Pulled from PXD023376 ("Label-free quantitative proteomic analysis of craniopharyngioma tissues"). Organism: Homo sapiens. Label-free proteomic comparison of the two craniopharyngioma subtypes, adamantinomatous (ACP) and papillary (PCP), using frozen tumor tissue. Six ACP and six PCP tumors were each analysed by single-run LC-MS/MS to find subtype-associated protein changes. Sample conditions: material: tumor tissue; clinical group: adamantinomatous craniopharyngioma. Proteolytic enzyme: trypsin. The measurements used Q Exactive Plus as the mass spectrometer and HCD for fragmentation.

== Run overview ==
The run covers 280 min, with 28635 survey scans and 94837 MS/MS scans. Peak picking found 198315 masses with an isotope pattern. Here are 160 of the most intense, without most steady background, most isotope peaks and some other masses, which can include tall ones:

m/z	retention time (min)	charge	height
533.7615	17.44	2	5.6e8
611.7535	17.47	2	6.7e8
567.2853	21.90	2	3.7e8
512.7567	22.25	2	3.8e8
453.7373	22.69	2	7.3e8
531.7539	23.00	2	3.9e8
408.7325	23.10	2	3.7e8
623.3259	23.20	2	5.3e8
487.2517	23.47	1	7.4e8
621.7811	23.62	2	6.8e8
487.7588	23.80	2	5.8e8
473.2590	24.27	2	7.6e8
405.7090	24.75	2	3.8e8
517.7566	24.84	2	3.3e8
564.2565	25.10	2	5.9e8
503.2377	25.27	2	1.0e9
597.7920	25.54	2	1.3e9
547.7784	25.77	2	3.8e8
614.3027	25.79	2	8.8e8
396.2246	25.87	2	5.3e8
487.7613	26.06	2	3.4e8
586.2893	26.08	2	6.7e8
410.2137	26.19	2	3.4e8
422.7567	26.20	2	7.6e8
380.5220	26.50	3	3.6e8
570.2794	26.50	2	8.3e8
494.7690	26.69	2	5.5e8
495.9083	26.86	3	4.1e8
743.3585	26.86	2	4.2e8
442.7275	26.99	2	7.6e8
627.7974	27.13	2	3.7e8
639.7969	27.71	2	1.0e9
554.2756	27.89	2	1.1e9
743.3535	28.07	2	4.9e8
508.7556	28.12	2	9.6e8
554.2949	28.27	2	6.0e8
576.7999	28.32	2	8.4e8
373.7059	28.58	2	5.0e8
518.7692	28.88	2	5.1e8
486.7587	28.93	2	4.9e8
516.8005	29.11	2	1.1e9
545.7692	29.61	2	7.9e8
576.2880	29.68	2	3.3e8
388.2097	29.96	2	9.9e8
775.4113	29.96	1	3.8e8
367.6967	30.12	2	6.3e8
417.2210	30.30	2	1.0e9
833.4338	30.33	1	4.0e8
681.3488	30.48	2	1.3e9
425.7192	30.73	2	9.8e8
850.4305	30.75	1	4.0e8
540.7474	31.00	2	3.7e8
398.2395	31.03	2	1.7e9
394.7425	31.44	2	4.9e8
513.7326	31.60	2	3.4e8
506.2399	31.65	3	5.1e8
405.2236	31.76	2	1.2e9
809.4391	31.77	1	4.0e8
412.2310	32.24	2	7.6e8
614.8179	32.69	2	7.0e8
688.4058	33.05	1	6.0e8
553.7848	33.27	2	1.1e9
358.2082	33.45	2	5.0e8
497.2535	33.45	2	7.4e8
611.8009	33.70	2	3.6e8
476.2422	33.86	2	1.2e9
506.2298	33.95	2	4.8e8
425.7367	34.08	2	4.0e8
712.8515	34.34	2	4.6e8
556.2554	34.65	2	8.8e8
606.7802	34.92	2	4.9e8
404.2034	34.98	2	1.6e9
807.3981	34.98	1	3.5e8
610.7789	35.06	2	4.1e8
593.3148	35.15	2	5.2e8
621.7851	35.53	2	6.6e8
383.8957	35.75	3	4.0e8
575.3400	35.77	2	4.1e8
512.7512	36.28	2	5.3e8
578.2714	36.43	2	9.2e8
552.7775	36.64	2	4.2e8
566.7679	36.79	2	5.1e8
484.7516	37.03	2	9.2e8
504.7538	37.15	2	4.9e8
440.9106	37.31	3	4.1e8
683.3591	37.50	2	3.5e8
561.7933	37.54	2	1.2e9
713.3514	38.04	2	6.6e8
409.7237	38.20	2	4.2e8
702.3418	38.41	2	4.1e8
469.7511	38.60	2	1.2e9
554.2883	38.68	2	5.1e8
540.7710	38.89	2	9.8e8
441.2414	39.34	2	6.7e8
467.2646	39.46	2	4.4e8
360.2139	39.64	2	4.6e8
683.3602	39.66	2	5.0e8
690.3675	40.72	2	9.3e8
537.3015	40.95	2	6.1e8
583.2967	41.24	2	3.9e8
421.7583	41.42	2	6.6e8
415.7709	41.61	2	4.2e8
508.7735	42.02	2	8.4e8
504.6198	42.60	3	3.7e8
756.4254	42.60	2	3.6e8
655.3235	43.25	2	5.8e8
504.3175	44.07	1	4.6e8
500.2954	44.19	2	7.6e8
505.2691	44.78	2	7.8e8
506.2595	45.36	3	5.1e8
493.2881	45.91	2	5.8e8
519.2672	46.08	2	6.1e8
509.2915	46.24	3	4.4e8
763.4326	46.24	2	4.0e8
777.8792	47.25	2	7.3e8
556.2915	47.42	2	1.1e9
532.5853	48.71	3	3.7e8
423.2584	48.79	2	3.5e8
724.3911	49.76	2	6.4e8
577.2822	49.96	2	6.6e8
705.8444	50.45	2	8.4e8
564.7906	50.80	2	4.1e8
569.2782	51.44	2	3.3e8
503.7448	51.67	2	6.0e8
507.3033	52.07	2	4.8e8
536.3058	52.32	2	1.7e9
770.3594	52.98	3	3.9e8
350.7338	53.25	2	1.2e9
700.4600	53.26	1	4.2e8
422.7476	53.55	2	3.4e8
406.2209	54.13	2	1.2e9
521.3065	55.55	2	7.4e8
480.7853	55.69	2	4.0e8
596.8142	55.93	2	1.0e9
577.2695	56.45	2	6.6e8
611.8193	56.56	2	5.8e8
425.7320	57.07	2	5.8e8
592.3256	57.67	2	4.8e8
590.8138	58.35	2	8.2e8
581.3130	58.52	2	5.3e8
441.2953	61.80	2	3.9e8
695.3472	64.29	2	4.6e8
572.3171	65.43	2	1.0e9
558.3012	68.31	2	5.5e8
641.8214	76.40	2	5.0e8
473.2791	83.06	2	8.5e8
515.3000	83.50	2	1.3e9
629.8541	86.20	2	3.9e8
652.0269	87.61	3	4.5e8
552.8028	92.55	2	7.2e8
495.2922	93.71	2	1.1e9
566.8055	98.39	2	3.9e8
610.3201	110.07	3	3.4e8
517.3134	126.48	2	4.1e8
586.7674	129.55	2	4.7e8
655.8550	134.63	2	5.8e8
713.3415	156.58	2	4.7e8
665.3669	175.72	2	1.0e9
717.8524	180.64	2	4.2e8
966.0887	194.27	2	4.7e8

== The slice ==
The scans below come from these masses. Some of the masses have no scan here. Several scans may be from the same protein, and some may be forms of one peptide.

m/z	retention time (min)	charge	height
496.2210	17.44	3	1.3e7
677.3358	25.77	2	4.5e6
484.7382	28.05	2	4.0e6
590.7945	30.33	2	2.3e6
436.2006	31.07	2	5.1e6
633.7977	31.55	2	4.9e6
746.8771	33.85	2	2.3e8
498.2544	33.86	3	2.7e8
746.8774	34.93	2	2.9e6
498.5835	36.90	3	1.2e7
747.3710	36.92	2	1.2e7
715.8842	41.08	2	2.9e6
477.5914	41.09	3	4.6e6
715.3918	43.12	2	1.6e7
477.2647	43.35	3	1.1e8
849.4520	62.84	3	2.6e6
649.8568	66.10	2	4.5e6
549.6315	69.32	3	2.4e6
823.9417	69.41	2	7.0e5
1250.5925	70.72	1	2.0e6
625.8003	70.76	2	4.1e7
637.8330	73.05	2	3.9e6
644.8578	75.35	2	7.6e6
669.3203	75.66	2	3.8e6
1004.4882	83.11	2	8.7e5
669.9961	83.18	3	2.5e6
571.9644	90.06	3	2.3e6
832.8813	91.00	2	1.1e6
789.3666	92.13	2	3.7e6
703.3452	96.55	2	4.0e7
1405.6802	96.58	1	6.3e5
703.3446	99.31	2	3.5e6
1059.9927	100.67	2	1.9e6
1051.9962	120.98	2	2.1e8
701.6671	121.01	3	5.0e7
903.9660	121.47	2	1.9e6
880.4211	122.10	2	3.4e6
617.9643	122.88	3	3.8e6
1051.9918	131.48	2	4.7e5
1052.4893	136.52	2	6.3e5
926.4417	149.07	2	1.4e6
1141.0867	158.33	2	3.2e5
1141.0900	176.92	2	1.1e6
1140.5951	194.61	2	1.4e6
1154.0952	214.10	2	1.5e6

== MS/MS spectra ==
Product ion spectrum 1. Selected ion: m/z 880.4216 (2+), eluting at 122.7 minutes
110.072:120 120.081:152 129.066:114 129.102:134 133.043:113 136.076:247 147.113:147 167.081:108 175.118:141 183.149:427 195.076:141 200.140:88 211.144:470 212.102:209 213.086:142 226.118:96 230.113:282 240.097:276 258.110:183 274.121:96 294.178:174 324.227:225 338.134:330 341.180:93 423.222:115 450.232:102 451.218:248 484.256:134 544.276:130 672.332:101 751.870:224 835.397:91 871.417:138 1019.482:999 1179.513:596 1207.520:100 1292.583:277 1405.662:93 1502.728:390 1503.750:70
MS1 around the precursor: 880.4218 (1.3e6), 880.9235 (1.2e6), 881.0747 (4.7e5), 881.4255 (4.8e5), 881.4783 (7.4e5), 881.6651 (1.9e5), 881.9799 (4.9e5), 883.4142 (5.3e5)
Peak identities: 147.113 = y1 +K | 294.178 = y2 +F | 544.276 = y4 +SY | 672.332 = y5 +Q | 835.397 = y6 +Y | 1019.482 = y8 +PS | 1179.513 = y9 +C(+57.02) | 1292.583 = y10 +L | 1502.728 = y12 +PL | 751.870 = y12++ | 258.110 = b2 +QE | 129.102 = y1-H2O | 240.097 = b2-H2O | 338.134 = b3-NH3 | 450.232 = b4-H2O | 451.218 = b4-NH3 | 230.113 = a2 | 871.417 = prec-H2O++ | 183.149 = internal-PL-CO | 211.144 = internal-PL | 274.121 = internal-LC(+57.02) | 324.227 = internal-PLL | 484.256 = internal-PLLC(+57.02) | 120.081 = imm. F | 133.043 = imm. C(cam) | 136.076 = imm. Y
Sequence: QEPLLC(+57.02)PSYQSYFK (prob. 0.99)

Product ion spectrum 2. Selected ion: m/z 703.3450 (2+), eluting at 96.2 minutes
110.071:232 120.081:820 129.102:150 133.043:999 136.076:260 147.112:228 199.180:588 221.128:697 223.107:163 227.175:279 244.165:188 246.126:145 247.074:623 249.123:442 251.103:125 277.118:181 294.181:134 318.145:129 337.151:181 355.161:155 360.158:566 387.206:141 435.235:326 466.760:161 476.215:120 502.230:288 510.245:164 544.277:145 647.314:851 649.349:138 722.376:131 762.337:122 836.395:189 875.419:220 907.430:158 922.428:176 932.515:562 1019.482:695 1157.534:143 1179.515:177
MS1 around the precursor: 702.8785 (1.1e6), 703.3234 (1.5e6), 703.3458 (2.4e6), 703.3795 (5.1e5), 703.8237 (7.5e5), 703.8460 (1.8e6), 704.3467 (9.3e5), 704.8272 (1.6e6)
Relative to scan 1, the neutral mass is about 354.15 Da lighter. Recurring here: scan 1's y1, y2, y4, y8 and y9.
Peak identities: 147.112 = y1 +K | 294.181 = y2 +F | 544.277 = y4 +SY | 922.428 = y7 +SYQ | 1019.482 = y8 +P | 510.245 = y8++ | 1179.515 = y9 +C(+57.02) | 227.175 = b2 +LL | 387.206 = b3 +C(+57.02) | 129.102 = y1-H2O | 199.180 = a2 | 476.215 = internal-PSYQ | 120.081 = imm. F | 133.043 = imm. C(cam) | 136.076 = imm. Y
Sequence: LLC(+57.02)PSYQSYFK (prob. 0.99)

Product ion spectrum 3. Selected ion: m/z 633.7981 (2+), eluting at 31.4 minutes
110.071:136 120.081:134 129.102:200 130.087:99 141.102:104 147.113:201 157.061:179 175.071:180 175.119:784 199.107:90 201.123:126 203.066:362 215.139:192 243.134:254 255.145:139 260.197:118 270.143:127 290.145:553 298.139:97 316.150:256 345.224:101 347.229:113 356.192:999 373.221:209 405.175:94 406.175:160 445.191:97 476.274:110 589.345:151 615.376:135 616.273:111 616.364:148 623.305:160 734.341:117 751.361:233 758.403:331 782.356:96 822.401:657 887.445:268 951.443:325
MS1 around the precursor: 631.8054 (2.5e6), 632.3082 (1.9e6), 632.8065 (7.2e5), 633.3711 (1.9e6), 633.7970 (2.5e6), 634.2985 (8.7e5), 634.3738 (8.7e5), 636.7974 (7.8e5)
Peak identities: 147.113 = y1 +K | 260.197 = y2 +L | 347.229 = y3 +S | 476.274 = y4 +E | 623.305 = y5 +M(+15.99) | 751.361 = y6 +Q | 822.401 = y7 +A | 951.443 = y8 +E | 203.066 = b2 +SD | 316.150 = b3 +L | 445.191 = b4 +E | 129.102 = y1-H2O | 130.087 = y1-NH3 | 734.341 = y6-NH3 | 758.403 = y7-CH4SO | 887.445 = y8-CH4SO | 298.139 = b3-H2O | 175.071 = a2
Sequence: SDLEAQM(+15.99)ESLK (prob. 0.99)

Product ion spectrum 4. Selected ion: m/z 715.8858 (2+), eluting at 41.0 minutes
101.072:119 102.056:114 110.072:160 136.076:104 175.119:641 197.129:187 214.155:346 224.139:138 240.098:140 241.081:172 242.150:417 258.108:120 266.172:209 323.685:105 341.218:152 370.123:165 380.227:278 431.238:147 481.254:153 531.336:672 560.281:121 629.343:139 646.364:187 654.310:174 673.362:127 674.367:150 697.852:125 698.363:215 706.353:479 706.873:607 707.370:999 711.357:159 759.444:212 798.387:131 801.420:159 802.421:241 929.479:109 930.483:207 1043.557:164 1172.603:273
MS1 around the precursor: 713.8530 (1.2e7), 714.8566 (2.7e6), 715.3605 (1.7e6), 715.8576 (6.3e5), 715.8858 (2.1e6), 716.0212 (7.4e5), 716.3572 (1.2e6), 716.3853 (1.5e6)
Peak identities: 175.119 = y1 +R | 531.336 = y4 +SLR | 646.364 = y5 +N(+0.98) | 759.444 = y6 +I | 380.227 = y6++ | 481.254 = y8++ +SD | 242.150 = b2 +QL | 341.218 = b3 +V | 224.139 = b2-H2O | 654.310 = b6-H2O | 101.072 = a1 | 214.155 = a2 | 706.873 = prec-H2O++ | 707.370 = prec-NH3++ | 102.056 = imm. E
Sequence: QLVESDIN(+0.98)SLRR (prob. 0.99)

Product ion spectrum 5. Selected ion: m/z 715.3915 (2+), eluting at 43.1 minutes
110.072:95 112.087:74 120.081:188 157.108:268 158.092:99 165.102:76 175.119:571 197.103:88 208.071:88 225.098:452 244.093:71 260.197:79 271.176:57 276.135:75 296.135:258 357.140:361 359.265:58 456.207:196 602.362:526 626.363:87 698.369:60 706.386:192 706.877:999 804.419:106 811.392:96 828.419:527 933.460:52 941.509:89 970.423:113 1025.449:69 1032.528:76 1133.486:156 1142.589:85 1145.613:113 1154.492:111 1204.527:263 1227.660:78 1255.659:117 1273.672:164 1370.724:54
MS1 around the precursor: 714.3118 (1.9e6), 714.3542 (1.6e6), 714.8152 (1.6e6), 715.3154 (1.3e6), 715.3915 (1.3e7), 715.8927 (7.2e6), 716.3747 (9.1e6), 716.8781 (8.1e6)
Peak identities: 175.119 = y1 +R | 602.362 = y5 | 804.419 = y7 +SD | 933.460 = y8 +E | 1032.528 = y9 +V | 1145.613 = y10 +L | 1273.672 = y11 +Q | 626.363 = b5 | 828.419 = b7 +SD | 941.509 = b8 +I | 1142.589 = b10 +NS | 1255.659 = b11 +L | 157.108 = y1-H2O | 158.092 = y1-NH3 | 271.176 = y2-NH3 | 811.392 = b7-NH3 | 1227.660 = a11 | 706.386 = prec-H2O++ | 706.877 = prec-NH3++ | 112.087 = imm. R-NH3
Sequence: RQLVESDINSLR (prob. 0.99)

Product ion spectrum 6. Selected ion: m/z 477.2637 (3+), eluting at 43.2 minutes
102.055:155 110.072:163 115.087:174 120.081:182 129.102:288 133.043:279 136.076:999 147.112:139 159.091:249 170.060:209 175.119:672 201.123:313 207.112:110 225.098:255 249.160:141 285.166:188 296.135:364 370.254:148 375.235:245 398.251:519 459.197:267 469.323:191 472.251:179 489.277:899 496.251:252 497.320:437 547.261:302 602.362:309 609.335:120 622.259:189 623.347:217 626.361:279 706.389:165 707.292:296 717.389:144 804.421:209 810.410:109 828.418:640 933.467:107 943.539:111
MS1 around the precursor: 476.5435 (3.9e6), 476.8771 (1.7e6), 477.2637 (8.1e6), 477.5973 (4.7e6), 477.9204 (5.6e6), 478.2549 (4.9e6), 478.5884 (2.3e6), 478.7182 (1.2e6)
Same neutral mass as scan 5, in a different charge state and at about the same time. Recurring here: that scan's b5, b7, y1, y5, y7 and y8.
Peak identities: 175.119 = y1 +R | 375.235 = y3 +SL | 489.277 = y4 +N | 602.362 = y5 +I | 717.389 = y6 +D | 804.421 = y7 +S | 933.467 = y8 +E | 285.166 = b2 +RQ | 398.251 = b3 +L | 497.320 = b4 +V | 249.160 = b4++ | 626.361 = b5 +E | 828.418 = b7 +SD | 472.251 = y4-NH3 | 609.335 = b5-NH3 | 810.410 = b7-H2O | 370.254 = a3 | 469.323 = a4 | 201.123 = internal-SL | 102.055 = imm. E
Sequence: RQLVESDINSLR (prob. 0.99)

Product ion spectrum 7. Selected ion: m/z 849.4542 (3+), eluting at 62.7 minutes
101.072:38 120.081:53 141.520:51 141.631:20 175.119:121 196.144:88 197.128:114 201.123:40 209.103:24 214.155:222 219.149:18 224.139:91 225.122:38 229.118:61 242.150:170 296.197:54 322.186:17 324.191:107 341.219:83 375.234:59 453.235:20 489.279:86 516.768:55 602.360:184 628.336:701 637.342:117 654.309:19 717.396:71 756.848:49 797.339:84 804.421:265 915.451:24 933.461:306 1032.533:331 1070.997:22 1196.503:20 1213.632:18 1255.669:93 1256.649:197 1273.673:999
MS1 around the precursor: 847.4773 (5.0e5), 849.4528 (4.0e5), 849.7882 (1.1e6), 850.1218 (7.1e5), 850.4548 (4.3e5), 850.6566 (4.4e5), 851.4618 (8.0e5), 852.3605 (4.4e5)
Peak identities: 175.119 = y1 +R | 242.150 = b2 +QL | 341.219 = b3 +V | 1256.649 = b11 | 224.139 = b2-H2O | 225.122 = b2-NH3 | 324.191 = b3-NH3 | 453.235 = b4-NH3 | 654.309 = b6-H2O | 101.072 = a1 | 214.155 = a2
Sequence: QLVESDIN(+0.98)SLRRILDELTLC(+57.02)R with an M+2 precursor (prob. 0.35); or QLVESDINSLRRILDELTLC(+57.02)R with an M+3 precursor (prob. 0.20)
Deamidation and a 13C precursor both add about 1 Da.

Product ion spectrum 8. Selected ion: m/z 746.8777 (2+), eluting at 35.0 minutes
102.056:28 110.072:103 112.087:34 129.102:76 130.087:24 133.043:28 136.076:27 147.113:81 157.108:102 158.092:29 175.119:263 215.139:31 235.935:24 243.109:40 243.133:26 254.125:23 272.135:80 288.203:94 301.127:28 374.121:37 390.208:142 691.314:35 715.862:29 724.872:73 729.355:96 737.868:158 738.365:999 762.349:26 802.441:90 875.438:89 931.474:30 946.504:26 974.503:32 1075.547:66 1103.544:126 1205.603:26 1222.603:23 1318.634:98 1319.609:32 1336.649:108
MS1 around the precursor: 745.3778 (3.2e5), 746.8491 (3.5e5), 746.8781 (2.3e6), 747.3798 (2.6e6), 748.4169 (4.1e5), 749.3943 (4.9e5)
Peak identities: 175.119 = y1 +R | 390.208 = y3 +TN | 802.441 = y7 | 931.474 = y8 +E | 1222.603 = y10 +QY | 1336.649 = y11 +N | 691.314 = b5 | 762.349 = b6 +A | 875.438 = b7 +L | 974.503 = b8 +V | 1103.544 = b9 +E | 1318.634 = b11 +TN | 157.108 = y1-H2O | 158.092 = y1-NH3 | 272.135 = y2-NH3 | 1319.609 = y11-NH3 | 254.125 = b2-NH3 | 946.504 = a8 | 1075.547 = a9 | 737.868 = prec-H2O++ | 738.365 = prec-NH3++ | 243.109 = internal-NQ | 102.056 = imm. E | 112.087 = imm. R-NH3 | 136.076 = imm. Y
Sequence: RNQYEALVETNR (prob. 0.99)

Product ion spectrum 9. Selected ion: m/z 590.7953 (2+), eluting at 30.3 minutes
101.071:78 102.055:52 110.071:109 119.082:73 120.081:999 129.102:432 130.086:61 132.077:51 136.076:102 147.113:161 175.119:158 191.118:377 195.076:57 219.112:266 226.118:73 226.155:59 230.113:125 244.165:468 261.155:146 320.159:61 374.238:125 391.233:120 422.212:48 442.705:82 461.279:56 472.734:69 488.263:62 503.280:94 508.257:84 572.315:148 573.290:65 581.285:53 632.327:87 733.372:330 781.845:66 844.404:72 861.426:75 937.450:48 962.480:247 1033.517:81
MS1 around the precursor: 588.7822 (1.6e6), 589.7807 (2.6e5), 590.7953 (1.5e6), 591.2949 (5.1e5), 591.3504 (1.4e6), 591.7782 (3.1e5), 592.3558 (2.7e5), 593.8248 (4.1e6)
Peak identities: 147.113 = y1 +K | 261.155 = y2 +N | 374.238 = y3 +L | 503.280 = y4 +E | 632.327 = y5 +E | 733.372 = y6 +T | 861.426 = y7 +Q | 962.480 = y8 +T | 1033.517 = y9 +A | 219.112 = b2 +FA | 320.159 = b3 +T | 129.102 = y1-H2O | 130.086 = y1-NH3 | 844.404 = y7-NH3 | 422.212 = y7-H2O++ | 472.734 = y8-H2O++ | 508.257 = y9-H2O++ | 191.118 = a2 | 230.113 = internal-TQ | 101.071 = imm. Q | 102.055 = imm. E | 120.081 = imm. F
Sequence: FATQTEELNK (prob. 0.99)

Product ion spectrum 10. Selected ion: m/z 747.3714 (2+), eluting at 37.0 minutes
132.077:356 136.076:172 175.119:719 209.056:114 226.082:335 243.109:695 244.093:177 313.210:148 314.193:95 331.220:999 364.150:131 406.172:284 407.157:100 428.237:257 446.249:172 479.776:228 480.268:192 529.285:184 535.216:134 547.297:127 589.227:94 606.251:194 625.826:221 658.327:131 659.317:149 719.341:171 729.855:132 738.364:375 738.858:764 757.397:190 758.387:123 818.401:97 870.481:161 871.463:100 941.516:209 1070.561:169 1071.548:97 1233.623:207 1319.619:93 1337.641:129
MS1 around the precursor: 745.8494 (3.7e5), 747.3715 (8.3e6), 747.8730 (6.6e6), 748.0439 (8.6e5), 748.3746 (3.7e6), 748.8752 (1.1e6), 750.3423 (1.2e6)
Peak identities: 175.119 = y1 +R | 331.220 = y2 +R | 446.249 = y3 +N(+0.98) | 547.297 = y4 +T | 480.268 = y8++ | 243.109 = b2 +NQ | 406.172 = b3 +Y | 535.216 = b4 +E | 606.251 = b5 +A | 719.341 = b6 +L | 818.401 = b7 +V | 1319.619 = b11 | 313.210 = y2-H2O | 314.193 = y2-NH3 | 428.237 = y3-H2O | 529.285 = y4-H2O | 658.327 = y5-H2O | 659.317 = y5-NH3 | 757.397 = y6-H2O | 758.387 = y6-NH3 | 870.481 = y7-H2O | 871.463 = y7-NH3 | 941.516 = y8-H2O | 1070.561 = y9-H2O | 1071.548 = y9-NH3 | 1233.623 = y10-H2O | 226.082 = b2-NH3 | 589.227 = b5-NH3 | 738.364 = prec-H2O++ | 738.858 = prec-NH3++ | 364.150 = internal-YEA | 136.076 = imm. Y
Sequence: NQYEALVETN(+0.98)RR (prob. 0.95)

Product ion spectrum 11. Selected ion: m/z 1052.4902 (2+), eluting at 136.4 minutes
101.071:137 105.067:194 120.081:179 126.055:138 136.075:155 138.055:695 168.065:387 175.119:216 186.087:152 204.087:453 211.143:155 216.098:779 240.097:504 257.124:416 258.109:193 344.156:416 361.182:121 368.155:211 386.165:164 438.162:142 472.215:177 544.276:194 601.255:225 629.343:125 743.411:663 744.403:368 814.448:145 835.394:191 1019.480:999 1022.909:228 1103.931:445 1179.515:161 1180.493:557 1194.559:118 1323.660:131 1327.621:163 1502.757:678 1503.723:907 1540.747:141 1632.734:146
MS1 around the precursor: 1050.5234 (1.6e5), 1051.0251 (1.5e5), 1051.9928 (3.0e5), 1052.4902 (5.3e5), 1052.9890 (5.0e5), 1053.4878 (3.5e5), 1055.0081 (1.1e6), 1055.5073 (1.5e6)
Peak identities: 544.276 = y4 | 835.394 = y6 +YQ | 1019.480 = y8 +PS | 1179.515 = y9 +C(+57.02) | 216.098 = b2 +SQ | 344.156 = b3 +Q | 472.215 = b4 +Q | 601.255 = b5 +E | 368.155 = internal-QQE-H2O | 386.165 = internal-QQE | 101.071 = imm. Q | 120.081 = imm. F | 136.075 = imm. Y
Sequence: SQQQEPLLC(+57.02)PSYQSYFK with an M+1 precursor (prob. 0.45)

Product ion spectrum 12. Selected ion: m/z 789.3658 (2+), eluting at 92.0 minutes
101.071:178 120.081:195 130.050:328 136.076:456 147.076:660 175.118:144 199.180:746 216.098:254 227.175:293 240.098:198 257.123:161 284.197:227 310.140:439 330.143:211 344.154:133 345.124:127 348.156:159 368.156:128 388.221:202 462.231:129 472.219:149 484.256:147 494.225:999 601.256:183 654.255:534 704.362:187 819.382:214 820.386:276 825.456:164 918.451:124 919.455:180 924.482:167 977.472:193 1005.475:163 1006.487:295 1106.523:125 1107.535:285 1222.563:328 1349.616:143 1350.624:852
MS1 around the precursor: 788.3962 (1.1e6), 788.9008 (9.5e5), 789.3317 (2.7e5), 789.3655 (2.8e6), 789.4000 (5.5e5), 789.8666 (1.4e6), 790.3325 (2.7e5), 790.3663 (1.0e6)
Peak identities: 147.076 = y1 +Q | 310.140 = y2 +Y | 494.225 = y4 +PS | 654.255 = y5 +C(+57.02) | 977.472 = y8 +PLL | 1106.523 = y9 +E | 216.098 = b2 +SQ | 344.154 = b3 +Q | 472.219 = b4 +Q | 601.256 = b5 +E | 924.482 = b8 +PLL | 130.050 = y1-NH3 | 199.180 = internal-LL-CO | 227.175 = internal-LL | 257.123 = internal-QQ | 330.143 = internal-PSY-H2O | 345.124 = internal-C(+57.02)PS | 348.156 = internal-PSY | 484.256 = internal-PLLC(+57.02) | 101.071 = imm. Q | 136.076 = imm. Y
Sequence: SQQQEPLLC(+57.02)PSYQ (prob. 0.99)

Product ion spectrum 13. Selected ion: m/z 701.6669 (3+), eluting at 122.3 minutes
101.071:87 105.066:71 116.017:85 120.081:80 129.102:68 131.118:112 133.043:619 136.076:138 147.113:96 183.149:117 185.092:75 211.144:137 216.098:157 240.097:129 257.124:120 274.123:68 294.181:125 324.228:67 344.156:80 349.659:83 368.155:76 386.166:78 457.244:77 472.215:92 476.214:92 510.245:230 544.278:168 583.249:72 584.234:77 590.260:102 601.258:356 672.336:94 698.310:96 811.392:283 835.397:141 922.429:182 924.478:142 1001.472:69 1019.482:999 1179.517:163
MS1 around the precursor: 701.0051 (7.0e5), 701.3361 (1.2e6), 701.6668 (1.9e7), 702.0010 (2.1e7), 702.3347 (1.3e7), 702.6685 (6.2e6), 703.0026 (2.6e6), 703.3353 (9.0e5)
Against scan 1, the neutral mass is about 343.15 Da heavier. Shared peaks include scan 1's y1, y2, y4, y5, y6, y8 and y9. Shifted by that mass: scan 1's b2 to 601.258 (b5 here).
Peak identities: 147.113 = y1 +K | 294.181 = y2 +F | 457.244 = y3 +Y | 544.278 = y4 +S | 672.336 = y5 +Q | 835.397 = y6 +Y | 922.429 = y7 +S | 1019.482 = y8 +P | 510.245 = y8++ | 1179.517 = y9 +C(+57.02) | 590.260 = y9++ | 216.098 = b2 +SQ | 344.156 = b3 +Q | 472.215 = b4 +Q | 601.258 = b5 +E | 698.310 = b6 +P | 811.392 = b7 +L | 924.478 = b8 +L | 129.102 = y1-H2O | 1001.472 = y8-H2O | 583.249 = b5-H2O | 584.234 = b5-NH3 | 183.149 = internal-PL-CO | 185.092 = internal-PS | 211.144 = internal-PL | 257.124 = internal-QQ | 274.123 = internal-LC(+57.02) | 324.228 = internal-PLL | 368.155 = internal-QQE-H2O | 386.166 = internal-QQE | 476.214 = internal-PSYQ | 101.071 = imm. Q | 120.081 = imm. F | 133.043 = imm. C(cam) | 136.076 = imm. Y
Sequence: SQQQEPLLC(+57.02)PSYQSYFK (prob. 0.99)

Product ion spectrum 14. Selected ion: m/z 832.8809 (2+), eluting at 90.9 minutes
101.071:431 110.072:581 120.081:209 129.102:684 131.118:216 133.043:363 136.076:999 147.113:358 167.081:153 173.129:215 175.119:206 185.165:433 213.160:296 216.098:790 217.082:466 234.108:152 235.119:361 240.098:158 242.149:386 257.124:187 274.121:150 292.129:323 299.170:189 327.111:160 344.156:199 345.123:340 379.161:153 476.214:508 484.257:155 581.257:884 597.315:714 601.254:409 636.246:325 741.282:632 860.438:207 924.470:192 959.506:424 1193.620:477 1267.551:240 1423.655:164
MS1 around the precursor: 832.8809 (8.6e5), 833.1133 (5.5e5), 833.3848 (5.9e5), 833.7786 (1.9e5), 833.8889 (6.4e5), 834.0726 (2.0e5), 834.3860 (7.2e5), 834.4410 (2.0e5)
Against scan 12, the neutral mass is about 87.03 Da heavier. Recurring here: scan 12's b2, b3, b5 and b8. Moved by the same mass: scan 12's y1 to 234.108 (y2 here), y4 to 581.257 (y5 here), y5 to 741.282 (y6 here).
Peak identities: 234.108 = y2 +QS | 581.257 = y5 +PSY | 741.282 = y6 +C(+57.02) | 216.098 = b2 +SQ | 344.156 = b3 +Q | 601.254 = b5 +QE | 924.470 = b8 +PLL | 217.082 = y2-NH3 | 379.161 = y3-H2O | 327.111 = internal-C(+57.02)PS-H2O | 345.123 = internal-C(+57.02)PS | 476.214 = internal-PSYQ | 484.257 = internal-PLLC(+57.02) | 101.071 = imm. Q | 133.043 = imm. C(cam) | 136.076 = imm. Y
Sequence: SQQQEPLLC(+57.02)PSYQS (prob. 0.90)

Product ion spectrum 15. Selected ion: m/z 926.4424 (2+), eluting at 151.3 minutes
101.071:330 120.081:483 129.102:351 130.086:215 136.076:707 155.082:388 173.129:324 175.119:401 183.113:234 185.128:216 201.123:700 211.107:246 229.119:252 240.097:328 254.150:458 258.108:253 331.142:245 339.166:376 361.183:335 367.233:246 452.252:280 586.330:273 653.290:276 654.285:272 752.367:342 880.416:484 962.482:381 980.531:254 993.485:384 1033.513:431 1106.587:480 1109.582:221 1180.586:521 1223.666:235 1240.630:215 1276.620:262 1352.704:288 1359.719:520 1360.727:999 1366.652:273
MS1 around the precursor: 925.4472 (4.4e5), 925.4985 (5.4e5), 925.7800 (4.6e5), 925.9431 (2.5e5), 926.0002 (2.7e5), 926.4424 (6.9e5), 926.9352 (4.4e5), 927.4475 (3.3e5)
Peak identities: 962.482 = y8 | 1033.513 = y9 +A | 1180.586 = y10 +F | 1366.652 = y11 +W | 229.119 = b2 +EV | 129.102 = y1-H2O | 130.086 = y1-NH3 | 211.107 = b2-H2O | 654.285 = b5-H2O | 201.123 = a2 | 101.071 = imm. Q | 120.081 = imm. F
Sequence: EVEQWFATQTEELNK (prob. 0.90)

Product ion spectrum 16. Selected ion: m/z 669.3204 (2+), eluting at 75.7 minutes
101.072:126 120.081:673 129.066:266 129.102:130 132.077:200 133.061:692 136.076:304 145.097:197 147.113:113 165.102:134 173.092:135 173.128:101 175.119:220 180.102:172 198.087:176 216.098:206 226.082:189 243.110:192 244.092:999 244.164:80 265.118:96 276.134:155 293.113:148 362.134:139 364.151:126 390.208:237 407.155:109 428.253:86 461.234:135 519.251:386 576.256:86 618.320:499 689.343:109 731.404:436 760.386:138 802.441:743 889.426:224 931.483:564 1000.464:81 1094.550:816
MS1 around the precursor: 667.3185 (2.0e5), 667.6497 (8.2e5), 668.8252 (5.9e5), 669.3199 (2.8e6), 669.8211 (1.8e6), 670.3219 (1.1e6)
Compared with scan 8, the neutral mass is about 155.11 Da lighter. The peaks in common include that scan's y1, y3, y7 and y8.
Peak identities: 175.119 = y1 +R | 390.208 = y3 +TN | 519.251 = y4 +E | 618.320 = y5 +V | 731.404 = y6 +L | 802.441 = y7 +A | 931.483 = y8 +E | 1094.550 = y9 +Y | 244.092 = b2 +N(+0.98)Q | 407.155 = b3 +Y | 226.082 = b2-H2O | 216.098 = a2 | 265.118 = internal-YE-CO | 293.113 = internal-YE | 364.151 = internal-YEA | 101.072 = imm. Q | 136.076 = imm. Y
Sequence: N(+0.98)QYEALVETNR (prob. 0.85); or NQ(+0.98)YEALVETNR (prob. 0.15)
The site of the modification is ambiguous.

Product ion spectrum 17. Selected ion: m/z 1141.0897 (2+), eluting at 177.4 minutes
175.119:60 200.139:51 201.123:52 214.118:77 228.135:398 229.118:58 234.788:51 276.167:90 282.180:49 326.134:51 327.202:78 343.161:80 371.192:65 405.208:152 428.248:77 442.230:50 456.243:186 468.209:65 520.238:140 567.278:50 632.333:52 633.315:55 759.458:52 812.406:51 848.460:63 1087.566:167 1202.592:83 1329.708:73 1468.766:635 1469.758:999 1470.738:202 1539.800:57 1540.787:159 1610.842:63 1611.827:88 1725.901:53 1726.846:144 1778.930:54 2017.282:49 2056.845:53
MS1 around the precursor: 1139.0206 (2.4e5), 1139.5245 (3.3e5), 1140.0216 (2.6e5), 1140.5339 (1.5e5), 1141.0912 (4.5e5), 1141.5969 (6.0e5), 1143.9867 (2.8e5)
Peak identities: 175.119 = y1 +R | 276.167 = y2 +T | 405.208 = y3 +E | 520.238 = y4 +N(+0.98) | 633.315 = y5 +L | 1087.566 = y9 | 1202.592 = y10 +D | 1469.758 = y13 +PAV | 1540.787 = y14 +A | 1611.827 = y15 +A | 1726.846 = y16 +D | 228.135 = b2 +LN | 327.202 = b3 +V | 456.243 = b4 +E | 812.406 = b8 | 200.139 = a2 | 428.248 = a4 | 201.123 = internal-VE-CO | 214.118 = internal-NV | 229.118 = internal-VE | 343.161 = internal-NVE | 442.230 = internal-NVEV
Sequence: LNVEVDAAPAVDLNQVLN(+0.98)ETR (prob. 0.98)

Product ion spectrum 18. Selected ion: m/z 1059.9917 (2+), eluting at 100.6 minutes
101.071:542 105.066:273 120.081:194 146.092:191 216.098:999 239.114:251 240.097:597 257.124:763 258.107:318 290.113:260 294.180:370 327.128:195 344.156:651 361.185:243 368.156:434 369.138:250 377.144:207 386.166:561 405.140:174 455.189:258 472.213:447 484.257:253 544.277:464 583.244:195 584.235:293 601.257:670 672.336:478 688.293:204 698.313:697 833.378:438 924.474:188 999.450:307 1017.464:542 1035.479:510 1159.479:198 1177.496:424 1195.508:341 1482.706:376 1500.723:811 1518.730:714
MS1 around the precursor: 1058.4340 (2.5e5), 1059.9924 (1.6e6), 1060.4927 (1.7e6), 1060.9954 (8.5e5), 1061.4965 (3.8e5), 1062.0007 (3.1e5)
Compared with scan 13, this peptide measures about 15.99 Da heavier. Recurring here: that scan's b3, b4, b5, b6, b8, y2, y4 and y5. Moved by the same mass: that scan's y8 to 1035.479, y9 to 1195.508.
Peak identities: 294.180 = y2 +FK | 544.277 = y4 +SY | 672.336 = y5 +Q | 1035.479 = y8 +P(+15.99)SY | 1195.508 = y9 +C(+57.02) | 1518.730 = y12 +PLL | 216.098 = b2 +SQ | 344.156 = b3 +Q | 472.213 = b4 +Q | 601.257 = b5 +E | 698.313 = b6 +P | 924.474 = b8 +LL | 1017.464 = y8-H2O | 1177.496 = y9-H2O | 1500.723 = y12-H2O | 327.128 = b3-NH3 | 455.189 = b4-NH3 | 583.244 = b5-H2O | 584.235 = b5-NH3 | 240.097 = internal-QE-H2O | 257.124 = internal-QQ | 258.107 = internal-QE | 368.156 = internal-QQE-H2O | 386.166 = internal-QQE | 484.257 = internal-PLLC(+57.02) | 101.071 = imm. Q | 120.081 = imm. F
Sequence: SQQQEPLLC(+57.02)P(+15.99)SYQSYFK (prob. 0.70)

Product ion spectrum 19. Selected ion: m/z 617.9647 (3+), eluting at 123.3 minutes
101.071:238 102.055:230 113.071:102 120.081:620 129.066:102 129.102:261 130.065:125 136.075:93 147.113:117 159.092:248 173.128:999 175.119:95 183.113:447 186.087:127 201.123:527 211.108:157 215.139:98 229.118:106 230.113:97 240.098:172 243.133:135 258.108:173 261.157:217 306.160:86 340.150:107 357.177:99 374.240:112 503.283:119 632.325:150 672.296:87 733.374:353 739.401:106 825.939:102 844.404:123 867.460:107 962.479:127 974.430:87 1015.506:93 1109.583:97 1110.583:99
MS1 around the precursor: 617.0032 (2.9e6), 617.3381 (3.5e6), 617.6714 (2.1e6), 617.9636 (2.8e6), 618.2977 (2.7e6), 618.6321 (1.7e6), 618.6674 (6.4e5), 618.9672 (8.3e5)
Against scan 9, the neutral mass is about 671.30 Da heavier. Recurring here: scan 9's y1, y2, y3, y4, y5, y6 and y8.
Peak identities: 147.113 = y1 +K | 261.157 = y2 +N | 374.240 = y3 +L | 503.283 = y4 +E | 632.325 = y5 +E | 733.374 = y6 +T | 962.479 = y8 +TQ | 229.118 = b2 +EV | 672.296 = b5 +EQW | 129.102 = y1-H2O | 844.404 = y7-NH3 | 1015.506 = y9-H2O | 211.108 = b2-H2O | 340.150 = b3-H2O | 974.430 = b8-NH3 | 102.055 = a1 | 201.123 = a2 | 215.139 = internal-EL-CO | 230.113 = internal-TQ | 240.098 = internal-EQ-H2O | 243.133 = internal-EL | 258.108 = internal-EQ | 357.177 = internal-VEQ | 101.071 = imm. Q | 120.081 = imm. F | 159.092 = imm. W
Sequence: EVEQWFATQTEELNK (prob. 0.99)

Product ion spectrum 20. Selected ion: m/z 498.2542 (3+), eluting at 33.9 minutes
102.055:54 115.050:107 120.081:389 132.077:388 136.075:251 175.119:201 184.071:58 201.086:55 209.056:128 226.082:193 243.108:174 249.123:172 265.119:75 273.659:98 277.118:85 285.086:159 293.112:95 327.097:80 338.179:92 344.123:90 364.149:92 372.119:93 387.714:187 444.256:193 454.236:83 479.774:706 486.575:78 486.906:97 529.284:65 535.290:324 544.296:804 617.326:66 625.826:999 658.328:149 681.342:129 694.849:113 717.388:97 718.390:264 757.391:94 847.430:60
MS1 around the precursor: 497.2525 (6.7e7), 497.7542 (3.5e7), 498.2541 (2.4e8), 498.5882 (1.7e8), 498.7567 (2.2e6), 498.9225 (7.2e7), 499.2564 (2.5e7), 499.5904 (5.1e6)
Relative to scan 10, the neutral mass is about 0.99 Da lighter. The peaks in common include that scan's b2 and y1. Moved by the same mass, divided by the ion's charge: scan 10's y8++ to 479.774.
Peak identities: 175.119 = y1 +R | 273.659 = y4++ +TNR | 338.179 = y5++ +E | 387.714 = y6++ +V | 444.256 = y7++ +L | 479.774 = y8++ +A | 544.296 = y9++ +E | 625.826 = y10++ +Y | 243.108 = b2 +NQ | 529.284 = y4-NH3 | 658.328 = y5-NH3 | 757.391 = y6-NH3 | 535.290 = y9-H2O++ | 681.342 = y11-NH3++ | 226.082 = b2-NH3 | 201.086 = internal-EA | 265.119 = internal-YE-CO | 293.112 = internal-YE | 364.149 = internal-YEA | 102.055 = imm. E | 136.075 = imm. Y
Sequence: NQYEALVETNRR (prob. 0.99)

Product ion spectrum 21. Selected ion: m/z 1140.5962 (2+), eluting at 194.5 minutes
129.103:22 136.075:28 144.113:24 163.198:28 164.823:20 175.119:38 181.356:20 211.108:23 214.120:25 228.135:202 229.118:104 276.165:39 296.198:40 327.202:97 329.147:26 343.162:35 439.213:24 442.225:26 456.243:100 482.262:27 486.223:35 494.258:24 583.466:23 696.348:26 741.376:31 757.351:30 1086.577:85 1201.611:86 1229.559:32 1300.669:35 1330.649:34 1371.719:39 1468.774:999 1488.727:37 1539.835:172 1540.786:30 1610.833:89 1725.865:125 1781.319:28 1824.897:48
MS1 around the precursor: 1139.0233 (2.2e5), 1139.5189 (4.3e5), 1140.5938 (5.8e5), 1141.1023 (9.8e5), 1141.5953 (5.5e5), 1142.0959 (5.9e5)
Compared with scan 17, the neutral mass is about 0.99 Da lighter. The peaks in common include scan 17's b2, b3, b4, y1 and y2. Moved by the same mass: scan 17's y9 to 1086.577, y10 to 1201.611, y13 to 1468.774, y15 to 1610.833, y16 to 1725.865.
Peak identities: 175.119 = y1 +R | 276.165 = y2 +T | 1086.577 = y9 | 1201.611 = y10 +D | 1300.669 = y11 +V | 1371.719 = y12 +A | 1468.774 = y13 +P | 1610.833 = y15 +AA | 1725.865 = y16 +D | 228.135 = b2 +LN | 327.202 = b3 +V | 456.243 = b4 +E | 741.376 = b7 +VDA | 211.108 = b2-NH3 | 439.213 = b4-NH3 | 214.120 = internal-NV | 229.118 = internal-VE | 343.162 = internal-NVE | 442.225 = internal-NVEV
Sequence: LNVEVDAAPAVDLNQVLNETR (prob. 0.99)

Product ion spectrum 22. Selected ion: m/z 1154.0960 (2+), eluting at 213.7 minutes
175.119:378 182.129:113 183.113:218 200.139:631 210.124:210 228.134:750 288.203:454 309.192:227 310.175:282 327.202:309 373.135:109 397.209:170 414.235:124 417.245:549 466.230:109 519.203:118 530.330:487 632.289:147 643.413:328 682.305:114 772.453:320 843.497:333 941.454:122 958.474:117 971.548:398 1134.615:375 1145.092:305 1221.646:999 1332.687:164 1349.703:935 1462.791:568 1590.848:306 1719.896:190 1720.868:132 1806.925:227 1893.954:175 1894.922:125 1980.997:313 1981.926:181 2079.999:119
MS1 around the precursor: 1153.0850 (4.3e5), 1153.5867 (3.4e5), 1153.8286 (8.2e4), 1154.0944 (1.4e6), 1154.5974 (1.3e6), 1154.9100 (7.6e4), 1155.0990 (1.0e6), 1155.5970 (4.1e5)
Peak identities: 175.119 = y1 +R | 288.203 = y2 +L | 417.245 = y3 +E | 530.330 = y4 +I | 643.413 = y5 +I | 772.453 = y6 +E | 843.497 = y7 +A | 971.548 = y8 +Q | 1134.615 = y9 +Y | 1221.646 = y10 +S | 1349.703 = y11 +Q | 1462.791 = y12 +L | 1590.848 = y13 +Q | 1719.896 = y14 +E | 1806.925 = y15 +S | 1893.954 = y16 +S | 1980.997 = y17 +S | 228.134 = b2 +QV | 327.202 = b3 +V | 414.235 = b4 +S | 1332.687 = y11-NH3 | 210.124 = b2-H2O | 309.192 = b3-H2O | 310.175 = b3-NH3 | 397.209 = b4-NH3 | 941.454 = b9-NH3 | 200.139 = a2 | 1145.092 = prec-H2O++
Sequence: QVVSSSEQLQSYQAEIIELR (prob. 0.99)

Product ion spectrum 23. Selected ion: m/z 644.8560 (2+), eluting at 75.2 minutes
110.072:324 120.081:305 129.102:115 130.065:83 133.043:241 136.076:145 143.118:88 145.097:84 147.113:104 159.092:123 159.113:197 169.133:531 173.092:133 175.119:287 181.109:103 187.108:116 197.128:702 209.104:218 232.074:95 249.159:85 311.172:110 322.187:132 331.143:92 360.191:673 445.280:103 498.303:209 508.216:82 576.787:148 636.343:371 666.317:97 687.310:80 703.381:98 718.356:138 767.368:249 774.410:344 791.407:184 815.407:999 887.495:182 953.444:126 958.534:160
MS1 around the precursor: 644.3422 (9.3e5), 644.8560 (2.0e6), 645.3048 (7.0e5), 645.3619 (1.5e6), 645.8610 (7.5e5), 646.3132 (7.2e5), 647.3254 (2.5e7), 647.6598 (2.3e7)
Peak identities: 175.119 = y1 +R | 791.407 = y6 | 498.303 = b4 | 636.343 = prec-NH3++ | 133.043 = imm. C(cam)
Sequence: RILDELTLC(+57.02)R (prob. 0.60)
Likely co-fragmented peptide: GLC(+57.02)AIAQAESLR, 2+, precursor 644.83. Ions: 331.143 = b3 | 774.410 = y7 | 887.495 = y8 | 958.534 = y9

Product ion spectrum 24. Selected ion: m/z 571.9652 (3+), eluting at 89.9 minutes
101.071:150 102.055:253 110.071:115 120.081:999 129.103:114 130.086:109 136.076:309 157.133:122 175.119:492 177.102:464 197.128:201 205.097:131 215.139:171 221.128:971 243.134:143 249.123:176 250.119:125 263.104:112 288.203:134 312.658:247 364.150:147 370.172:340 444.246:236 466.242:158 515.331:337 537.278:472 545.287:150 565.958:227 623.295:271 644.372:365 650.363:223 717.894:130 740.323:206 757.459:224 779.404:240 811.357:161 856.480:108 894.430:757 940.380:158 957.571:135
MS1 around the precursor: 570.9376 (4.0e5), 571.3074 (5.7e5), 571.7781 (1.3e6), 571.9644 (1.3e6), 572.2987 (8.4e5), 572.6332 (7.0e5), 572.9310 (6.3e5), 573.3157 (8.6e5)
Peak identities: 175.119 = y1 +R | 288.203 = y2 +I | 515.331 = y4 +NL | 644.372 = y5 +E | 757.459 = y6 +L | 312.658 = b5-H2O++ | 740.323 = b6-NH3 | 370.172 = b6-H2O++ | 811.357 = b7-NH3 | 101.071 = a1 | 565.958 = prec-H2O+++ | 102.055 = imm. E
Sequence: QLERDN(+0.98)AELENLIR (prob. 0.50); or QLER(+0.98)DNAELENLIR (prob. 0.20); or Q(+0.98)LERDNAELENLIR (prob. 0.10)
The site of the modification is ambiguous.

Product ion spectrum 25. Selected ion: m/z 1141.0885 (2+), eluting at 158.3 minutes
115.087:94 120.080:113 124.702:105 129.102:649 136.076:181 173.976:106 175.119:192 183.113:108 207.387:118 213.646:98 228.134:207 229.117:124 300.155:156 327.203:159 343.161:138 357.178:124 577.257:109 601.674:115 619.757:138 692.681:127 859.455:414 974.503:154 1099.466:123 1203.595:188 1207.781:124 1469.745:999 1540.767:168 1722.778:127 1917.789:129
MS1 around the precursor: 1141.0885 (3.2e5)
The same precursor as scan 17, but 19 min earlier. A modification may sit on another residue here, which would move the fragments between the two sites. Shared peaks include scan 17's b2, b3, y1, y13 and y14.
Peak identities: 175.119 = y1 +R | 859.455 = y7 | 974.503 = y8 +N(+0.98) | 1469.745 = y13 | 1540.767 = y14 +A | 228.134 = b2 +LN | 327.203 = b3 +V | 229.117 = internal-VE | 343.161 = internal-NVE | 357.178 = internal-LN(+0.98)Q
Sequence: LNVEVDAAPAVDLN(+0.98)QVLNETR (prob. 0.80); or LNVEVDAAPAVDLNQVLN(+0.98)ETR (prob. 0.05)
The site of the modification is ambiguous.

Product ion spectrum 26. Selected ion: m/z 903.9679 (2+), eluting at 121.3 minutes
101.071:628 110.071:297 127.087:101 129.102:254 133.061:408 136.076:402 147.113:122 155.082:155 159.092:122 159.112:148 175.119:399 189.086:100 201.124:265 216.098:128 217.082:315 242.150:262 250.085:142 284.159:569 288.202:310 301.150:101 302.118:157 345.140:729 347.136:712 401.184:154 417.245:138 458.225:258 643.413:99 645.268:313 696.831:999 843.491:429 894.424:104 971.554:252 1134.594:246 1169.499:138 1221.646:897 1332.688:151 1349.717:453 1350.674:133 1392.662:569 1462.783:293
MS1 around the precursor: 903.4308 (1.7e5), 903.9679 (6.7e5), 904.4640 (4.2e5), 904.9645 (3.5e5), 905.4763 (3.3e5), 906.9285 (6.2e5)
Compared with scan 22, the neutral mass is about 500.26 Da lighter. The peaks in common include scan 22's y2, y3, y5, y7, y8, y10, y11 and y12.
Peak identities: 175.119 = y1 +R | 288.202 = y2 +L | 417.245 = y3 +E | 643.413 = y5 +II | 843.491 = y7 +AE | 971.554 = y8 +Q | 1221.646 = y10 +SY | 1349.717 = y11 +Q | 1462.783 = y12 +L | 217.082 = b2 +SE | 345.140 = b3 +Q | 458.225 = b4 +L | 1332.688 = y11-NH3 | 189.086 = a2 | 216.098 = internal-QS | 242.150 = internal-QL | 101.071 = imm. Q | 136.076 = imm. Y
Sequence: SEQLQSYQAEIIELR (prob. 0.99)

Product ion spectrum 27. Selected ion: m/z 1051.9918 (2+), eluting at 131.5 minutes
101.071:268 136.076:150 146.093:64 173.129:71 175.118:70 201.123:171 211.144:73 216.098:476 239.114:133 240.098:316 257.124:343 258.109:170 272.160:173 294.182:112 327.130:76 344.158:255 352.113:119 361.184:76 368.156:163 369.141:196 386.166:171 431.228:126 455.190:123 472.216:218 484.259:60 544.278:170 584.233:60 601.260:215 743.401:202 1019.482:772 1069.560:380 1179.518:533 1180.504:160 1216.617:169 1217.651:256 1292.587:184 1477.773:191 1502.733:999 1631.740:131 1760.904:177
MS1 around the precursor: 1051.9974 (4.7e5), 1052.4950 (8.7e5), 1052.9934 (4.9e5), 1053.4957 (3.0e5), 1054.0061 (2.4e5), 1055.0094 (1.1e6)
Same neutral mass as scan 13, in a different charge state, but 9 min later. Shared peaks include scan 13's b2, b3, b4, b5, y2, y4, y8 and y9.
Peak identities: 294.182 = y2 +FK | 544.278 = y4 +SY | 1019.482 = y8 | 1179.518 = y9 +C(+57.02) | 1292.587 = y10 +L | 1502.733 = y12 +PL | 216.098 = b2 +SQ | 344.158 = b3 +Q | 472.216 = b4 +Q | 601.260 = b5 +E | 327.130 = b3-NH3 | 455.190 = b4-NH3 | 584.233 = b5-NH3 | 211.144 = internal-PL | 240.098 = internal-QE-H2O | 257.124 = internal-QQ | 258.109 = internal-QE | 368.156 = internal-QQE-H2O | 386.166 = internal-QQE | 484.259 = internal-PLLC(+57.02) | 101.071 = imm. Q | 136.076 = imm. Y
Sequence: SQQQEPLLC(+57.02)PSYQSYFK (prob. 0.99)

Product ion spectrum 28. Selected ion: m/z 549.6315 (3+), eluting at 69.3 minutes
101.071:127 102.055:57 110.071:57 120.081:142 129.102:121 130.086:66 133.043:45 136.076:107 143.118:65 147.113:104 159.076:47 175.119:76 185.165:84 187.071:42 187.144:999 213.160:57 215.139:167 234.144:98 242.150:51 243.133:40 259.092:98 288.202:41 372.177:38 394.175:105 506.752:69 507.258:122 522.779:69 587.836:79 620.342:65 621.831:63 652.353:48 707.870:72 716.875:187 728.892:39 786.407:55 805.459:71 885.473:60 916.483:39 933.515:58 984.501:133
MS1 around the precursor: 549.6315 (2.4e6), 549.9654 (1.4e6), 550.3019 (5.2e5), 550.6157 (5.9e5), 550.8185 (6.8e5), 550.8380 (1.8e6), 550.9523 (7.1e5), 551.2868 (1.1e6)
Peak identities: 147.113 = y1 +K | 234.144 = y2 +S | 394.175 = y3 +C(+57.02) | 507.258 = y4 +L | 620.342 = y5 +I | 805.459 = y6 +K(+57.02) | 933.515 = y7 +Q | 587.836 = y9++ +LQ | 652.353 = y10++ +E | 716.875 = y11++ +E | 215.139 = b2 +TI | 129.102 = y1-H2O | 130.086 = y1-NH3 | 916.483 = y7-NH3 | 522.779 = y8-NH3++ | 707.870 = y11-H2O++ | 187.144 = a2 | 242.150 = internal-LQ | 243.133 = internal-IE | 259.092 = internal-EE | 372.177 = internal-IEE | 101.071 = imm. Q | 102.055 = imm. E | 133.043 = imm. C(cam)
Sequence: TIEELQQK(+57.02)ILC(+57.02)SK (prob. 0.90)

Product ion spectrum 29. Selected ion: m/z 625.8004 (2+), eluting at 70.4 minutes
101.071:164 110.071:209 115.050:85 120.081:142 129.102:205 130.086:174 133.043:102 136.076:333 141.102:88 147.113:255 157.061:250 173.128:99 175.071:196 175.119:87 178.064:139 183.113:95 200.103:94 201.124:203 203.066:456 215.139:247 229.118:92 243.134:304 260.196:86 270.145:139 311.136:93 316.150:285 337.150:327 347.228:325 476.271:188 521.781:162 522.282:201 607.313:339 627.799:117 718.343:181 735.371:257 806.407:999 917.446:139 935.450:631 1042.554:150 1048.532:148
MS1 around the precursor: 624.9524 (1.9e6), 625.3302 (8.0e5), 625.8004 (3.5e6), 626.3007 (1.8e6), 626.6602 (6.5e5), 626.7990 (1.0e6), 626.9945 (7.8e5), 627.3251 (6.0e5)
Compared with scan 3, the neutral mass is about 16.00 Da lighter. Shared peaks include scan 3's b2, b3, y1, y2, y3 and y4. Shifted by that mass: that scan's y5 to 607.313, y6 to 735.371, y7 to 806.407, y8 to 935.450.
Peak identities: 147.113 = y1 +K | 260.196 = y2 +L | 347.228 = y3 +S | 476.271 = y4 +E | 607.313 = y5 +M | 735.371 = y6 +Q | 806.407 = y7 +A | 935.450 = y8 +E | 1048.532 = y9 +L | 203.066 = b2 +SD | 316.150 = b3 +L | 129.102 = y1-H2O | 130.086 = y1-NH3 | 718.343 = y6-NH3 | 917.446 = y8-H2O | 175.071 = a2 | 173.128 = internal-SL-CO | 183.113 = internal-SL-H2O | 200.103 = internal-AQ | 201.124 = internal-SL | 215.139 = internal-LE-CO | 229.118 = internal-DL | 243.134 = internal-LE | 101.071 = imm. Q
Sequence: SDLEAQMESLK (prob. 0.99)

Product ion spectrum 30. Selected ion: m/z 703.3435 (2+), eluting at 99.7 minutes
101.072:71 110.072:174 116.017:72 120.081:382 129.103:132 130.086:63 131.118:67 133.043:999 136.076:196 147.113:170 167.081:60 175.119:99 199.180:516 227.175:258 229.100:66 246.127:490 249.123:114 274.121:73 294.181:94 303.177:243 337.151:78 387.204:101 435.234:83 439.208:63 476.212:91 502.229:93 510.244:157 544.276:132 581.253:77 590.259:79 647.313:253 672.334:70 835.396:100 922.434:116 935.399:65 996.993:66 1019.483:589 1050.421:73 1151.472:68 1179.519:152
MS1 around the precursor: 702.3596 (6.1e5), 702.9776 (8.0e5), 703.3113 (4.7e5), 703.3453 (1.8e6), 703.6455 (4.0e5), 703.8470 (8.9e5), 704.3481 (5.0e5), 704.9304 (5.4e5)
The same precursor as scan 2, but 3 min later. The peaks in common include scan 2's b3, y1, y2, y4, y7, y8, y8++ and y9.
Peak identities: 147.113 = y1 +K | 294.181 = y2 +F | 544.276 = y4 +SY | 672.334 = y5 +Q | 835.396 = y6 +Y | 922.434 = y7 +S | 1019.483 = y8 +P | 510.244 = y8++ | 1179.519 = y9 +C(+57.02) | 590.259 = y9++ | 227.175 = b2 +LL | 387.204 = b3 +C(+57.02) | 129.103 = y1-H2O | 130.086 = y1-NH3 | 581.253 = y9-H2O++ | 199.180 = a2 | 246.127 = internal-LC(+57.02)-CO | 274.121 = internal-LC(+57.02) | 476.212 = internal-PSYQ | 101.072 = imm. Q | 120.081 = imm. F | 133.043 = imm. C(cam) | 136.076 = imm. Y
Sequence: LLC(+57.02)PSYQSYFK (prob. 0.99)

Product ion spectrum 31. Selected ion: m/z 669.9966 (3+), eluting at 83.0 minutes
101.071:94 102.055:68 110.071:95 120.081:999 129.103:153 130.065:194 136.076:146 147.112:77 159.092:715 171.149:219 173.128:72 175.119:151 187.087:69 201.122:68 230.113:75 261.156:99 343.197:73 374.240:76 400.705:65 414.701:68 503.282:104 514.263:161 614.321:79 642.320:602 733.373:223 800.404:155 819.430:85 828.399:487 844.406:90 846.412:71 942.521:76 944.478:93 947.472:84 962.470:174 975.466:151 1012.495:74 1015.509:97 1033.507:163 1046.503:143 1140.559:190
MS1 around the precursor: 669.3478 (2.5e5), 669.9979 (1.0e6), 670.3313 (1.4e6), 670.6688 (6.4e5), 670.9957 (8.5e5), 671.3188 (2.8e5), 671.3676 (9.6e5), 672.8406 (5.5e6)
Against scan 19, this peptide measures about 156.10 Da heavier. The peaks in common include that scan's y1, y2, y3, y4, y6 and y8. Shifted by that mass: scan 19's b5 to 828.399 (b6 here).
Peak identities: 147.112 = y1 +K | 261.156 = y2 +N | 374.240 = y3 +L | 503.282 = y4 +E | 733.373 = y6 +TE | 962.470 = y8 +TQ | 1033.507 = y9 +A | 514.263 = b4 | 642.320 = b5 +Q | 828.399 = b6 +W | 414.701 = b6++ | 975.466 = b7 +F | 1046.503 = b8 +A | 129.103 = y1-H2O | 844.406 = y7-NH3 | 1015.509 = y9-H2O | 614.321 = a5 | 800.404 = a6 | 947.472 = a7 | 230.113 = internal-TQ | 101.071 = imm. Q | 102.055 = imm. E | 120.081 = imm. F | 159.092 = imm. W
Sequence: REVEQWFATQTEELNK (prob. 0.99)

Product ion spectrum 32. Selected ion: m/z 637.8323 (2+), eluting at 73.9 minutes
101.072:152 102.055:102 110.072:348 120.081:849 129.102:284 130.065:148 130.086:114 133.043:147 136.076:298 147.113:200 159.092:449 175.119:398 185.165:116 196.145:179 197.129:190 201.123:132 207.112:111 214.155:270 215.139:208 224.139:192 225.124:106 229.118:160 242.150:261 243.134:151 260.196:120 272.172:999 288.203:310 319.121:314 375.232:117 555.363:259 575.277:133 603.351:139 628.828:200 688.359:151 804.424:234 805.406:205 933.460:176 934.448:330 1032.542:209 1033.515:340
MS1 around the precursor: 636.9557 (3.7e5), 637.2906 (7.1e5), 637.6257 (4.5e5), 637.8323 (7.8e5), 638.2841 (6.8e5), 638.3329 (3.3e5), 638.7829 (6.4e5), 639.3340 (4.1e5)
Compared with scan 4, the neutral mass is about 156.11 Da lighter. Shared peaks include that scan's b2 and y1. Moved by the same mass: that scan's y4 to 375.232 (y3 here), y6 to 603.351 (y5 here).
Peak identities: 175.119 = y1 +R | 288.203 = y2 +L | 375.232 = y3 +S | 603.351 = y5 +IN(+0.98) | 805.406 = y7 +SD | 934.448 = y8 +E | 1033.515 = y9 +V | 242.150 = b2 +QL | 224.139 = b2-H2O | 225.124 = b2-NH3 | 101.072 = a1 | 214.155 = a2 | 628.828 = prec-H2O++ | 102.055 = imm. E
Sequence: QLVESDIN(+0.98)SLR (prob. 0.95)

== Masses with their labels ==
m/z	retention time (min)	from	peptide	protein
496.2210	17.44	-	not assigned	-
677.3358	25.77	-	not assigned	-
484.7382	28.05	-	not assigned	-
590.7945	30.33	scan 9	FATQTEELNK	KRT33B (or a close relative)
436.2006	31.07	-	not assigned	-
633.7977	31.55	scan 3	SDLEAQM(+15.99)ESLK	KRT33B (or a close relative)
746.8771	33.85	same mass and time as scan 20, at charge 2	NQYEALVETNRR	KRT33B (or a close relative)
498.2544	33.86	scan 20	NQYEALVETNRR	KRT33B (or a close relative)
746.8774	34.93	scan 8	RNQYEALVETNR	KRT33B (or a close relative)
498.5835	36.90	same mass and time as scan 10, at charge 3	NQYEALVETN(+0.98)RR	KRT33B (or a close relative)
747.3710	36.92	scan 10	NQYEALVETN(+0.98)RR	KRT33B (or a close relative)
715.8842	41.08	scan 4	QLVESDIN(+0.98)SLRR	KRT33B (or a close relative)
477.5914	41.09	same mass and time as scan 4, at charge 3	QLVESDIN(+0.98)SLRR	KRT33B (or a close relative)
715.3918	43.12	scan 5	RQLVESDINSLR	KRT33B (or a close relative)
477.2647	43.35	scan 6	RQLVESDINSLR	KRT33B (or a close relative)
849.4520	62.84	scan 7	QLVESDIN(+0.98)SLRRILDELTLC(+57.02)R with an M+2 precursor (only a guess)	KRT33B (or a close relative), if the peptide is right
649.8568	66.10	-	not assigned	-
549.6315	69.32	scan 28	TIEELQQK(+57.02)ILC(+57.02)SK	KRT33B (or a close relative)
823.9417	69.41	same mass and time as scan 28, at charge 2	TIEELQQK(+57.02)ILC(+57.02)SK	KRT33B (or a close relative)
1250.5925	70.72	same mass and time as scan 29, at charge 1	SDLEAQMESLK	KRT33B (or a close relative)
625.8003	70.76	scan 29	SDLEAQMESLK	KRT33B (or a close relative)
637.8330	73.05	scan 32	QLVESDIN(+0.98)SLR	KRT33B (or a close relative)
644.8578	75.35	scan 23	RILDELTLC(+57.02)R (uncertain)	KRT33B (or a close relative), if the peptide is right
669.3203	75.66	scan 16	N(+0.98)QYEALVETNR (site uncertain)	KRT33B (or a close relative)
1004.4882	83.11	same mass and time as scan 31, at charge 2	REVEQWFATQTEELNK	KRT33B (or a close relative)
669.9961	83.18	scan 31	REVEQWFATQTEELNK	KRT33B (or a close relative)
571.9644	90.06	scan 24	QLERDN(+0.98)AELENLIR (uncertain)	KRT33B (or a close relative), if the peptide is right
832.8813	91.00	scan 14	SQQQEPLLC(+57.02)PSYQS	KRT33B (or a close relative)
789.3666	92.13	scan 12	SQQQEPLLC(+57.02)PSYQ	KRT33B (or a close relative)
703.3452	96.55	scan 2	LLC(+57.02)PSYQSYFK	KRT33B (or a close relative)
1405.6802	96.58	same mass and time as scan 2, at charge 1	LLC(+57.02)PSYQSYFK	KRT33B (or a close relative)
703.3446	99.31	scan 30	LLC(+57.02)PSYQSYFK	KRT33B (or a close relative)
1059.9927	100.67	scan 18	SQQQEPLLC(+57.02)P(+15.99)SYQSYFK (uncertain)	KRT33B (or a close relative), if the peptide is right
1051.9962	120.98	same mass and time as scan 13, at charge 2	SQQQEPLLC(+57.02)PSYQSYFK	KRT33B (or a close relative)
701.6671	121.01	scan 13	SQQQEPLLC(+57.02)PSYQSYFK	KRT33B (or a close relative)
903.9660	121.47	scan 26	SEQLQSYQAEIIELR	KRT33B (or a close relative)
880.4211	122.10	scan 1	QEPLLC(+57.02)PSYQSYFK	KRT33B (or a close relative)
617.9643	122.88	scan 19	EVEQWFATQTEELNK	KRT33B (or a close relative)
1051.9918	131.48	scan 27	SQQQEPLLC(+57.02)PSYQSYFK	KRT33B (or a close relative)
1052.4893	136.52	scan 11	SQQQEPLLC(+57.02)PSYQSYFK with an M+1 precursor (only a guess)	KRT33B (or a close relative), if the peptide is right
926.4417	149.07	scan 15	EVEQWFATQTEELNK	KRT33B (or a close relative)
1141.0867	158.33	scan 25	LNVEVDAAPAVDLN(+0.98)QVLNETR (site uncertain)	KRT33B (or a close relative)
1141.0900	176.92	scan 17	LNVEVDAAPAVDLNQVLN(+0.98)ETR	KRT33B (or a close relative)
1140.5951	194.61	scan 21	LNVEVDAAPAVDLNQVLNETR	KRT33B (or a close relative)
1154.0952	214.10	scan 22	QVVSSSEQLQSYQAEIIELR	KRT33B (or a close relative)

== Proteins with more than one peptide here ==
- Scans 1, 2, 3, 4, 5, 6, 8, 9, 10, 12, 13, 14, 15, 16, 17, 19, 20, 21, 22, 25, 26, 27, 28, 29, 30, 31 and 32: 19 peptides of Keratin, type I cuticular Ha3-II (KRT33B, Q14525). These scans cover residues 92-121, 152-164, 174-184 and 209-276 of its 404 residues. 11 of the peptides could also come from a close relative. Scans 7, 11, 18, 23 and 24 may belong here too.